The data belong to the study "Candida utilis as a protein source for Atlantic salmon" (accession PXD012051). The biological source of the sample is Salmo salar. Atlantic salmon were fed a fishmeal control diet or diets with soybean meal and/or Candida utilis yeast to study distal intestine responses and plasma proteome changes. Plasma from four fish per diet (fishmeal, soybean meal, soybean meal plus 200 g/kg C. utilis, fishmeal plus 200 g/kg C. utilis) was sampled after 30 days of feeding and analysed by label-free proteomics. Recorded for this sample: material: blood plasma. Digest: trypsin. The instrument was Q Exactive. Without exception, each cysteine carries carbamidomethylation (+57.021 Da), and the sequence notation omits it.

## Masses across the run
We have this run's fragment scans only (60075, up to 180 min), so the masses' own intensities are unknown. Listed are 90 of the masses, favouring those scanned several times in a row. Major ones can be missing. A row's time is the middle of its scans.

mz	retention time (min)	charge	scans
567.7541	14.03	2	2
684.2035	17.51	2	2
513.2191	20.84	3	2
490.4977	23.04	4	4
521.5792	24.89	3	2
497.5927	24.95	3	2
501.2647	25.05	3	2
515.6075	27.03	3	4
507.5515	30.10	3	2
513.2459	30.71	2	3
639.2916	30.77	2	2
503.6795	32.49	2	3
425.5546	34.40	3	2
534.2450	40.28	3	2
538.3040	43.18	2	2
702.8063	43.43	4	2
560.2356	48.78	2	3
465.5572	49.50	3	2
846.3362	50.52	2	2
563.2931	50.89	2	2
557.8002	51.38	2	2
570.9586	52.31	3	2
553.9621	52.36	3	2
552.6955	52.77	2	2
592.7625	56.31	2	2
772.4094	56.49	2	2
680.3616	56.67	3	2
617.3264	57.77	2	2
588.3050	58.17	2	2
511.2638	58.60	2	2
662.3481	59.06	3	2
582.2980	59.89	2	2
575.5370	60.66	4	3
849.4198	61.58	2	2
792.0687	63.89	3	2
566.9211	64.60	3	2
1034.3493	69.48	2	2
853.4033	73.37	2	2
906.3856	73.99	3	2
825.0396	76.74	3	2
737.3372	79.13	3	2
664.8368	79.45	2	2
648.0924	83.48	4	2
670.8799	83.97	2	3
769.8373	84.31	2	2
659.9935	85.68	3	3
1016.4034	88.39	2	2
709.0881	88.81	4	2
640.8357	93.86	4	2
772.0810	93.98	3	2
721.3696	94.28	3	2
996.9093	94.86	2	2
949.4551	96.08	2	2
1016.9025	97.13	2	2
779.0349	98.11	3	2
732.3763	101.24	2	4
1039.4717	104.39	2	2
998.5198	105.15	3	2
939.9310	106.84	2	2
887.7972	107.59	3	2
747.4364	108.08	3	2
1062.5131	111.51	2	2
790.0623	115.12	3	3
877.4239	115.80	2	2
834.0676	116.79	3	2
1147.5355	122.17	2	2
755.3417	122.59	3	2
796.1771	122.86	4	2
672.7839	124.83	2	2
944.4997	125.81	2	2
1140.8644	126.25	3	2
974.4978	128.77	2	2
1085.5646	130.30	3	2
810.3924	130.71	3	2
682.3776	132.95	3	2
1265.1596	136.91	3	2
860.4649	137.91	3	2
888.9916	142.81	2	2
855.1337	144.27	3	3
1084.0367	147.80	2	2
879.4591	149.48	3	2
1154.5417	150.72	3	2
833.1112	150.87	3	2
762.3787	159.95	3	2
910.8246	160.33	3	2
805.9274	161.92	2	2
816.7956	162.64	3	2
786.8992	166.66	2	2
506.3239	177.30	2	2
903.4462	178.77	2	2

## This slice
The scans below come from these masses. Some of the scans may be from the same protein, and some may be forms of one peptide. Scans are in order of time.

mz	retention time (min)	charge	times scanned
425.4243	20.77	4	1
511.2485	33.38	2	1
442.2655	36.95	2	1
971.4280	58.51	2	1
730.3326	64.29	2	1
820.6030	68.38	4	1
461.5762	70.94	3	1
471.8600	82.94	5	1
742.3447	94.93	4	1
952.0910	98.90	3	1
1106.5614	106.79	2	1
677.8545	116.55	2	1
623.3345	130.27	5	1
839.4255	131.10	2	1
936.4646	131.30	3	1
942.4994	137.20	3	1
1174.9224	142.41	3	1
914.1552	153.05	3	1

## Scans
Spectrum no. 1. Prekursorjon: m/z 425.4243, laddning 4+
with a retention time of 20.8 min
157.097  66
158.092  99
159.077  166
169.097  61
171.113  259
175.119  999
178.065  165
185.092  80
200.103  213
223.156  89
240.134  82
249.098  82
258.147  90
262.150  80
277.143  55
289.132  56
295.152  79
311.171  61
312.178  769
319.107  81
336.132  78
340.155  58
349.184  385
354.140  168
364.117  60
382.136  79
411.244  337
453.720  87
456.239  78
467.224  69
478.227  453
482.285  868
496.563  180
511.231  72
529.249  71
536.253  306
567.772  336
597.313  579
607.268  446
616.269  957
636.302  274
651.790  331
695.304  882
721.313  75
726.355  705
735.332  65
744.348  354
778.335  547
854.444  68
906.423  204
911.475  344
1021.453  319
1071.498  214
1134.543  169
Proposed peptide: unknown

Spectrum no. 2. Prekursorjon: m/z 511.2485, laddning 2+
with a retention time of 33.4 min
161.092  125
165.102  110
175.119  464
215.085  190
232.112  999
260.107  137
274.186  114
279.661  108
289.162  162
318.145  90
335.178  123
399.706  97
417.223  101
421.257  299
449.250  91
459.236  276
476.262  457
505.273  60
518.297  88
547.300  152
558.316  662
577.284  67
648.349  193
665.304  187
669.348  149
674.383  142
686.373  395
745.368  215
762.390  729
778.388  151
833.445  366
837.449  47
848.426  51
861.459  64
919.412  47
Proposed peptide: CVNTAPGFR
Confidence: very strong
Labelled peaks:
175.119 → y1
476.262 → y4
547.300 → y5
648.349 → y6
762.390 → y7
861.459 → y8
260.107 → b2
459.236 → y4-NH3
745.368 → y7-NH3
232.112 → a2

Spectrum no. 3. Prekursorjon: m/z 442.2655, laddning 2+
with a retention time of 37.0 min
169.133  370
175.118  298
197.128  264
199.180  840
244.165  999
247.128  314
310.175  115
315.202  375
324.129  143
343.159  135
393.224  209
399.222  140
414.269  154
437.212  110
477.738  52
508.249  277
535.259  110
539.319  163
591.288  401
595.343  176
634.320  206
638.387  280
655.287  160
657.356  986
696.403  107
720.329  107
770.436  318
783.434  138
Proposed peptide: ILGGEVAPK
Confidence: strong
Labelled peaks:
244.165 → y2
315.202 → y3
414.269 → y4
657.356 → y7
770.436 → y8
199.180 → a2
343.159 → internal-GGEV

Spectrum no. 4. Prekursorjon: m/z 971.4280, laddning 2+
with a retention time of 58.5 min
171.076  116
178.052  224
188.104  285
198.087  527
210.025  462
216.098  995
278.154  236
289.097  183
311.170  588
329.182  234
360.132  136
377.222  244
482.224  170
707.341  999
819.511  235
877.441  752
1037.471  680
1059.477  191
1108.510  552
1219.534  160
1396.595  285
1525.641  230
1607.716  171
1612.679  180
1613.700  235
Proposed peptide: NTISECQACGLGGSEVMK via the M+1 peak
Confidence: very strong
Labelled peaks:
278.154 → y2
377.222 → y3
707.341 → y7
877.441 → y9
1037.471 → y10
1108.510 → y11
1396.595 → y13
1525.641 → y14
1612.679 → y15
216.098 → b2
329.182 → b3
1219.534 → y12-NH3
198.087 → b2-H2O
311.170 → b3-H2O
188.104 → a2
289.097 → internal-CQ
360.132 → internal-CQA

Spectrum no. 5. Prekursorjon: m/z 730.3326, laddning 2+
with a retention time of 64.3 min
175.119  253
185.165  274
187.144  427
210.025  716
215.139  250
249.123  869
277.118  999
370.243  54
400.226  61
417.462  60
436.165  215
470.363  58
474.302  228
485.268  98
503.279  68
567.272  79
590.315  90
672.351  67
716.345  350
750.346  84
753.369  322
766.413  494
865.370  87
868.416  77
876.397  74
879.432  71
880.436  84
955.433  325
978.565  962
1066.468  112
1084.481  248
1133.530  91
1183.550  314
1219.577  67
Proposed peptide: FEVESDYSDQIK
Confidence: very strong
Labelled peaks:
503.279 → y4
590.315 → y5
753.369 → y6
868.416 → y7
955.433 → y8
1084.481 → y9
1183.550 → y10
277.118 → b2
370.243 → y3-H2O
485.268 → y4-H2O
1066.468 → y9-H2O
249.123 → a2

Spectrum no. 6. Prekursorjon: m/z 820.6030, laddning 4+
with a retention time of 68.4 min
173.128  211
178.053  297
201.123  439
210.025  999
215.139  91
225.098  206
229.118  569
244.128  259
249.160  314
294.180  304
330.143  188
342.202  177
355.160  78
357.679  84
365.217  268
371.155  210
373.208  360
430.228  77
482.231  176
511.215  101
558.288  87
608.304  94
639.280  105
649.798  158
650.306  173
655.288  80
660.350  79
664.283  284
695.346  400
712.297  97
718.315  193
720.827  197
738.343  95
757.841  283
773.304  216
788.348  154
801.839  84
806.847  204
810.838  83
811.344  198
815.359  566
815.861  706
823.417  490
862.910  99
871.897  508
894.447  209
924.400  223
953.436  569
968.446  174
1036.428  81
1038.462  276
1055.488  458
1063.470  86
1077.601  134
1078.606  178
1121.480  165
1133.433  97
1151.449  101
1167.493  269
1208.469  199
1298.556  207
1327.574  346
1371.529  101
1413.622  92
Proposed peptide: KDSVQCSCADGYYLDTDDKSCLSNEAFK via the M+3 peak
Confidence: very strong
Labelled peaks:
294.180 → y2
365.217 → y3
608.304 → y5
695.346 → y6
968.446 → y8
1055.488 → y9
649.798 → y11++
1413.622 → y12
757.841 → y13++
815.359 → y14++
871.897 → y15++
953.436 → y16++
1063.470 → y18++
244.128 → b2
430.228 → b4
558.288 → b5
718.315 → b6
1036.428 → b9
1151.449 → b10
1208.469 → b11
1371.529 → b12
1038.462 → y9-NH3
806.847 → y14-NH3++
1133.433 → b10-H2O
815.861 → y14++ isotope

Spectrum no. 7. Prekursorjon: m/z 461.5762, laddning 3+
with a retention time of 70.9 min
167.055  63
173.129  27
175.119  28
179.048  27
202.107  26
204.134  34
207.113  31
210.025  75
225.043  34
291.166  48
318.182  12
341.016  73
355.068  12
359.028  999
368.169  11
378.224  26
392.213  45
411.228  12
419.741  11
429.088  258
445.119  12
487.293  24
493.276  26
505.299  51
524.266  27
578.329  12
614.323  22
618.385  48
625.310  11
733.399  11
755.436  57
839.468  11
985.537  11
Proposed peptide: YGIFM[+15.9949]HLITSGK
Confidence: very strong
Labelled peaks:
204.134 → y2
291.166 → y3
392.213 → y4
505.299 → y5
618.385 → y6
755.436 → y7
378.224 → y7++
487.293 → y5-H2O

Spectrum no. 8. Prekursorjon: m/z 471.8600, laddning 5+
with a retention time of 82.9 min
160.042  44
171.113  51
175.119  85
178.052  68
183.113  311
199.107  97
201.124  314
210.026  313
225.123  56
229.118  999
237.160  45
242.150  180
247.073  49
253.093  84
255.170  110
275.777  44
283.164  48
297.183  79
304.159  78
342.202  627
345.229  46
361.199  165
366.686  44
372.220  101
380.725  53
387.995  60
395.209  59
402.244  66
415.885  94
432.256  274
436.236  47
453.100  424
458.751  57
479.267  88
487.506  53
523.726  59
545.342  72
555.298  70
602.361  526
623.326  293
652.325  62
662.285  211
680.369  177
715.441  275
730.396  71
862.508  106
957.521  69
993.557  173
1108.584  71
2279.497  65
Proposed peptide: LQVADNKEVLHDMFLGLKER
Confidence: strong
Labelled peaks:
175.119 → y1
304.159 → y2
432.256 → y3
545.342 → y4
602.361 → y5
715.441 → y6
862.508 → y7
993.557 → y8
1108.584 → y9
623.326 → y10++
415.885 → y10+++
242.150 → b2
225.123 → b2-NH3
342.202 → internal-EVL

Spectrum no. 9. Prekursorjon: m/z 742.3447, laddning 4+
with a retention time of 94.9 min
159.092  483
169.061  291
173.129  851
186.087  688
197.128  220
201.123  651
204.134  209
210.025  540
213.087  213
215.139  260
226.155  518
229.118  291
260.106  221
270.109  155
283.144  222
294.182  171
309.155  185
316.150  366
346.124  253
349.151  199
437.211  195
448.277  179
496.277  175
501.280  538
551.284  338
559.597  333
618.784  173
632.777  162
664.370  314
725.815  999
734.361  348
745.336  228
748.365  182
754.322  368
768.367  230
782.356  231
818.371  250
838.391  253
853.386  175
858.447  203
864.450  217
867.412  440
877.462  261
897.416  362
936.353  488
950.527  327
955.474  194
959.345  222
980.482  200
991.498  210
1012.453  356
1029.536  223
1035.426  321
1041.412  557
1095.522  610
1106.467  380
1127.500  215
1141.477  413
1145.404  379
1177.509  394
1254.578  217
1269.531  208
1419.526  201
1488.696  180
Proposed peptide: none found

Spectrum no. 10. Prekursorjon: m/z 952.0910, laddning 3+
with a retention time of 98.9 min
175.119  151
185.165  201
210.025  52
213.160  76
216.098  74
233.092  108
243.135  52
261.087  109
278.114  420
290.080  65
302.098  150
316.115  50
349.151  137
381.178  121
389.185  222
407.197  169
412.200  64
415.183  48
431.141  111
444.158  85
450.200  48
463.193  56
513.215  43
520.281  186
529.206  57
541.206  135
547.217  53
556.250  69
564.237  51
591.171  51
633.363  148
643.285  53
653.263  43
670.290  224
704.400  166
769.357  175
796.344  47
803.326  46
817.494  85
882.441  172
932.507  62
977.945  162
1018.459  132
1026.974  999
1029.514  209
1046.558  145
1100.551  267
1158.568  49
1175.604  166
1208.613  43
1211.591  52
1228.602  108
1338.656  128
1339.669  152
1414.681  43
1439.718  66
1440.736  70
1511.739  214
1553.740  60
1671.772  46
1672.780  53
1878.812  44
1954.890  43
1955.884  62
Proposed peptide: IVDGEECPPGECPWQAFLVNHEDR
Confidence: very strong
Labelled peaks:
175.119 → y1
556.250 → y4
670.290 → y5
769.357 → y6
882.441 → y7
1029.514 → y8
1100.551 → y9
1228.602 → y10
1414.681 → y11
1511.739 → y12
1671.772 → y13
1954.890 → y16
977.945 → y16++
213.160 → b2
643.285 → b6
803.326 → b7
653.263 → y5-NH3
1211.591 → y10-NH3
185.165 → a2
302.098 → internal-DGE
316.115 → internal-GEE
381.178 → internal-PPGE
412.200 → internal-PWQ
431.141 → internal-DGEE
444.158 → internal-PGEC
541.206 → internal-PPGEC
1672.780 → y13 isotope
1955.884 → y16 isotope

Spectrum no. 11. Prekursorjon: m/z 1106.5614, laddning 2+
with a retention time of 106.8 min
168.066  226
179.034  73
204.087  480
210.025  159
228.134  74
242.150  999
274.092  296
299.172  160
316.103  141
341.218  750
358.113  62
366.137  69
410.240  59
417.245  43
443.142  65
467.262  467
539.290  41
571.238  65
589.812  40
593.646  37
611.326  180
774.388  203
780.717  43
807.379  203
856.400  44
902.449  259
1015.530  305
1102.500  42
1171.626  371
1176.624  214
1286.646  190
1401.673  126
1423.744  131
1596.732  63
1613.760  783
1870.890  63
Proposed peptide: no confident match

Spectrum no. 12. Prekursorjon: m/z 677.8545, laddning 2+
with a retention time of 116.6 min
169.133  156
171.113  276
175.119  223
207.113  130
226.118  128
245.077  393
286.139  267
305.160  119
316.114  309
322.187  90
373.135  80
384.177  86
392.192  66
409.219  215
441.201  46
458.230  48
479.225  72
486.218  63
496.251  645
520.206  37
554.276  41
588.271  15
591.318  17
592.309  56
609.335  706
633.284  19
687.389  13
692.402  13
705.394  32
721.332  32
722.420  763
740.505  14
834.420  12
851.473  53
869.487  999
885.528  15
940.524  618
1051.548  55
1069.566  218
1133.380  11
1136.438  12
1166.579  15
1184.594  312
Proposed peptide: GLDEAFLLSSFR
Confidence: very strong
Labelled peaks:
175.119 → y1
322.187 → y2
409.219 → y3
496.251 → y4
609.335 → y5
722.420 → y6
869.487 → y7
940.524 → y8
1069.566 → y9
1184.594 → y10
171.113 → b2
286.139 → b3
486.218 → b5
633.284 → b6
305.160 → y2-NH3
392.192 → y3-NH3
479.225 → y4-NH3
591.318 → y5-H2O
592.309 → y5-NH3
705.394 → y6-NH3
851.473 → y7-H2O
1051.548 → y9-H2O
1166.579 → y10-H2O
245.077 → internal-DE
316.114 → internal-DEA

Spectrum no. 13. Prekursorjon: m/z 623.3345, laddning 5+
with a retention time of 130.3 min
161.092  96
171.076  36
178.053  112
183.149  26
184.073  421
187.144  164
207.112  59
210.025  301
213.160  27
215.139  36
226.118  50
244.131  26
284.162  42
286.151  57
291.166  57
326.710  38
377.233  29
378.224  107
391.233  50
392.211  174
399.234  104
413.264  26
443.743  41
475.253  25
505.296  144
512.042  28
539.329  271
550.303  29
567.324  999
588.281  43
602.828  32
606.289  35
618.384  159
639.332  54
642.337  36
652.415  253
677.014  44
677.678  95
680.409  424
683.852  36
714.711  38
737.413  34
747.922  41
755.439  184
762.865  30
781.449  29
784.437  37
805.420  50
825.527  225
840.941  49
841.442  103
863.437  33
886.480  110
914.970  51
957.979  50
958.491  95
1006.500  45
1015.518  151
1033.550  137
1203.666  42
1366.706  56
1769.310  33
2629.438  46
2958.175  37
Proposed peptide: ERLPAITSTLNSFADKYGIFMHLITSGK via the M+2 peak
Confidence: strong
Could also be: ERLPAITSTLN[+0.9840]SFADKYGIFMHLITSGK via the M+1 peak, very weak
A deamidated peptide is hard to tell from a heavier isotope of the unmodified one.
Labelled peaks under the best match:
291.166 → y3
392.211 → y4
505.296 → y5
618.384 → y6
755.439 → y7
378.224 → y7++
886.480 → y8
443.743 → y8++
1033.550 → y9
1203.666 → y11
1366.706 → y12
683.852 → y12++
747.922 → y13++
805.420 → y14++
840.941 → y15++
957.979 → y17++
677.014 → y18+++
714.711 → y19+++
286.151 → b2
399.234 → b3
567.324 → b5
284.162 → b5++
680.409 → b6
781.449 → b7
391.233 → b7++
1006.500 → y18-NH3++
550.303 → b5-NH3
539.329 → a5
652.415 → a6
187.144 → internal-IT-CO
215.139 → internal-IT
244.131 → internal-DK
841.442 → y15++ isotope

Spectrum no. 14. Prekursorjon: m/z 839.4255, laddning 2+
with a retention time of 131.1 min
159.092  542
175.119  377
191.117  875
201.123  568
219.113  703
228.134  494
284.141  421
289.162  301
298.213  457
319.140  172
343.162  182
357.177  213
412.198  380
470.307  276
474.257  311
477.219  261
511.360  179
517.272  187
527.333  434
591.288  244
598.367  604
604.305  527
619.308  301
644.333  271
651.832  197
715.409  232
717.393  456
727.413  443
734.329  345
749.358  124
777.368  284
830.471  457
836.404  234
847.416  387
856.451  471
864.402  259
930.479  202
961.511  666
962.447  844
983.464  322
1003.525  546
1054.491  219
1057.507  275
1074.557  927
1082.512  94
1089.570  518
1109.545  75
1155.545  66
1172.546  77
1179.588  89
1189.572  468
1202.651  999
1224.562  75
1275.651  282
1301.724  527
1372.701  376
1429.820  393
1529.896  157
Proposed peptide: GTFPWQMLLSVEGGR
Confidence: very strong
Labelled peaks:
175.119 → y1
289.162 → y3
517.272 → y5
604.305 → y6
717.393 → y7
830.471 → y8
961.511 → y9
1089.570 → y10
1275.651 → y11
1372.701 → y12
1057.507 → b9-NH3
343.162 → internal-VEGG
412.198 → internal-PWQ
159.092 → immonium W

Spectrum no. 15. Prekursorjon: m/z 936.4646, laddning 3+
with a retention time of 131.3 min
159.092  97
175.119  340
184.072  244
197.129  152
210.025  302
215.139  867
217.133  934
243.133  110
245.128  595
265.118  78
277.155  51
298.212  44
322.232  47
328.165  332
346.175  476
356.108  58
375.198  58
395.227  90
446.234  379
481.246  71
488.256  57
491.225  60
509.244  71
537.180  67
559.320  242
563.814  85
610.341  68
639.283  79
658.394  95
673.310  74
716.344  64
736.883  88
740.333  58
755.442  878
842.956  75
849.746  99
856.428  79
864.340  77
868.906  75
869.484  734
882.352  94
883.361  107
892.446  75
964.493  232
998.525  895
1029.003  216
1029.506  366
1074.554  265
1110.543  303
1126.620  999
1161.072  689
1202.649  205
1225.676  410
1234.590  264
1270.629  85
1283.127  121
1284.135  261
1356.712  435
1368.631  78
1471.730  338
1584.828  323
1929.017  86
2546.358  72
Proposed peptide: EIPFTYEEDVLDMVKENPVIAEAR
Confidence: very strong
Labelled peaks:
175.119 → y1
375.198 → y3
446.234 → y4
559.320 → y5
658.394 → y6
755.442 → y7
869.484 → y8
998.525 → y9
1126.620 → y10
563.814 → y10++
1225.676 → y11
1356.712 → y12
1471.730 → y13
1584.828 → y14
964.493 → y17++
1029.003 → y18++
1110.543 → y19++
1161.072 → y20++
1234.590 → y21++
1283.127 → y22++
243.133 → b2
215.139 → a2
197.129 → internal-PV
217.133 → internal-PF-CO
245.128 → internal-PF
265.118 → internal-TY
328.165 → internal-PFT-H2O
346.175 → internal-PFT
488.256 → internal-MVKE
537.180 → internal-YEED
1029.506 → y18++ isotope

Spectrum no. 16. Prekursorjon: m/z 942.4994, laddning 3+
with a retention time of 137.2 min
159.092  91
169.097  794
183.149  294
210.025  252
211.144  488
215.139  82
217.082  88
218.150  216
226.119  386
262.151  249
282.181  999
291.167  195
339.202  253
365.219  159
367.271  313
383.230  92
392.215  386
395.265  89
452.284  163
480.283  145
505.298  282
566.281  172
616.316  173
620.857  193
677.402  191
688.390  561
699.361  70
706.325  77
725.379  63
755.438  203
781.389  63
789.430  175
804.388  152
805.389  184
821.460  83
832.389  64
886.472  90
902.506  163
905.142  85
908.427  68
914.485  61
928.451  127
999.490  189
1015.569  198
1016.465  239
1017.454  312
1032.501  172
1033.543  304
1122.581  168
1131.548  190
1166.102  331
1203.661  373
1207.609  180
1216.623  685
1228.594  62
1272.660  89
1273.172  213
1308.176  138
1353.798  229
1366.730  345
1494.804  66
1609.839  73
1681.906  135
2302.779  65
Compared with scan 7, the neutral mass is about 1442.77 Da heavier. Shared peaks include that scan's y3, y4, y5 and y7.
Proposed peptide: LPAITSTLNSFADKYGIFMHLITSGK
Confidence: very strong
Labelled peaks:
291.167 → y3
392.215 → y4
505.298 → y5
755.438 → y7
886.472 → y8
1033.543 → y9
1203.661 → y11
1366.730 → y12
1494.804 → y13
1609.839 → y14
914.485 → y16++
1272.660 → y23++
1308.176 → y24++
211.144 → b2
282.181 → b3
395.265 → b4
1207.609 → y22-NH3++
183.149 → a2
367.271 → a4
383.230 → internal-PAIT
1273.172 → y23++ isotope

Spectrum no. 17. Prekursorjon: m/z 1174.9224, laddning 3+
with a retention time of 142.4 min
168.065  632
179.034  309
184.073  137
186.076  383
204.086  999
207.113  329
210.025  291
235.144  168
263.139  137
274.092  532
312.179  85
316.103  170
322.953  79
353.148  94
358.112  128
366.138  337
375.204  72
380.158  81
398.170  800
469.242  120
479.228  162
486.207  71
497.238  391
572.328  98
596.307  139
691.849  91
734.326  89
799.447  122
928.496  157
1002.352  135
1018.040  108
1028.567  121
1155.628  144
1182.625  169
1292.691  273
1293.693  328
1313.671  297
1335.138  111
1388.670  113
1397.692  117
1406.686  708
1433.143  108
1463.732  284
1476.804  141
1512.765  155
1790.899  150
Proposed peptide: SFYVVLGEFDTEVKDGQ[+0.9840]EAIHQVEQVFIHR via the M+2 peak
Confidence: moderate
Could also be: SFYVVLGEFDTEVKDGQEAIHQVEQVFIHR via the M+3 peak, very weak
A deamidated peptide is hard to tell from a heavier isotope of the unmodified one.
Labelled peaks under the best match:
312.179 → y2
572.328 → y4
799.447 → y6
928.496 → y7
1155.628 → y9
1292.691 → y10
1476.804 → y12
1018.040 → y17++
1313.671 → y22++
1406.686 → y24++
1512.765 → y26++
398.170 → b3
497.238 → b4
596.307 → b5
1397.692 → y24-H2O++
380.158 → b3-H2O
479.228 → b4-H2O
207.113 → a2
469.242 → a4
235.144 → internal-YV-CO
263.139 → internal-YV
375.204 → internal-QVF
1293.693 → y10 isotope

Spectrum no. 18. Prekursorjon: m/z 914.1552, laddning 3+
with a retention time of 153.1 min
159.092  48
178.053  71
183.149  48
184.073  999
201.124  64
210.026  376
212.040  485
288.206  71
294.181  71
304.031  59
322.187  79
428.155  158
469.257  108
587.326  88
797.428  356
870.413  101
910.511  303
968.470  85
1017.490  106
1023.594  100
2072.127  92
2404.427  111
Proposed peptide: VKEMVSDLDPLTQLM[+15.9949]LINTIFFR via the M+1 peak
Confidence: strong
Labelled peaks:
322.187 → y2
469.257 → y3
797.428 → y6
910.511 → y7
1023.594 → y8
587.326 → b5
1017.490 → b9

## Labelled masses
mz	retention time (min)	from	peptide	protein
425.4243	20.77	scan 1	unassigned	-
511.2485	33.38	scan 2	CVNTAPGFR	thbs4a
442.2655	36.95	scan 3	ILGGEVAPK	trypsin (A0ABM3EUG9)
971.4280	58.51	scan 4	NTISECQACGLGGSEVMK via the M+1 peak	a variant or close relative of thbs4a
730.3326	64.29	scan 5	FEVESDYSDQIK	Protein Z-dependent protease inhibitor isoform X1 (A0A1S3QUH2)
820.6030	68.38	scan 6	KDSVQCSCADGYYLDTDDKSCLSNEAFK via the M+3 peak	f10
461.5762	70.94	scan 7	YGIFM[+15.9949]HLITSGK	apobb.1
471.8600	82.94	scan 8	LQVADNKEVLHDMFLGLKER	apobb.1
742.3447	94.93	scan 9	unassigned	-
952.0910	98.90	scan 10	IVDGEECPPGECPWQAFLVNHEDR	f10
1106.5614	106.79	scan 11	unassigned	-
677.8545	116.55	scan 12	GLDEAFLLSSFR	thbs4a
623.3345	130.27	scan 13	ERLPAITSTLNSFADKYGIFMHLITSGK via the M+2 peak	apobb.1
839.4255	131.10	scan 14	GTFPWQMLLSVEGGR	trypsin (A0ABM3EUG9)
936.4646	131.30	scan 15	EIPFTYEEDVLDMVKENPVIAEAR	f10
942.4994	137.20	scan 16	LPAITSTLNSFADKYGIFMHLITSGK	apobb.1
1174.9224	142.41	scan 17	SFYVVLGEFDTEVKDGQ[+0.9840]EAIHQVEQVFIHR via the M+2 peak (uncertain)	f10
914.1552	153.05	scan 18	VKEMVSDLDPLTQLM[+15.9949]LINTIFFR via the M+1 peak	Protein Z-dependent protease inhibitor isoform X1 (A0A1S3QUH2)

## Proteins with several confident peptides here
- Scans 2, 4 and 12: 3 peptides of Thrombospondin-4a (thbs4a, A0A1S3PF42) or of its close relatives.
- Scans 3 and 14: 2 peptides of trypsin (LOC106605721, A0ABM3EUG9). These scans cover residues 367-390 of its 614 residues.
- Scans 5 and 18: 2 peptides of Protein Z-dependent protease inhibitor isoform X1 (LOC106596263, A0A1S3QUH2). These scans cover residues 131-142 and 176-198 of its 405 residues.
- Scans 6, 10, 15 and 17: 4 peptides of coagulation factor Xa (f10, A0A1S3MXE9). These scans cover residues 141-168, 209-232, 237-260 and 285-314 of its 493 residues.
- Scans 7, 8, 13 and 16: 4 peptides of Apolipoprotein B-100 isoform X1 (apobb.1, A0A1S3M8X5). These scans cover residues 3504-3549 of its 3630 residues.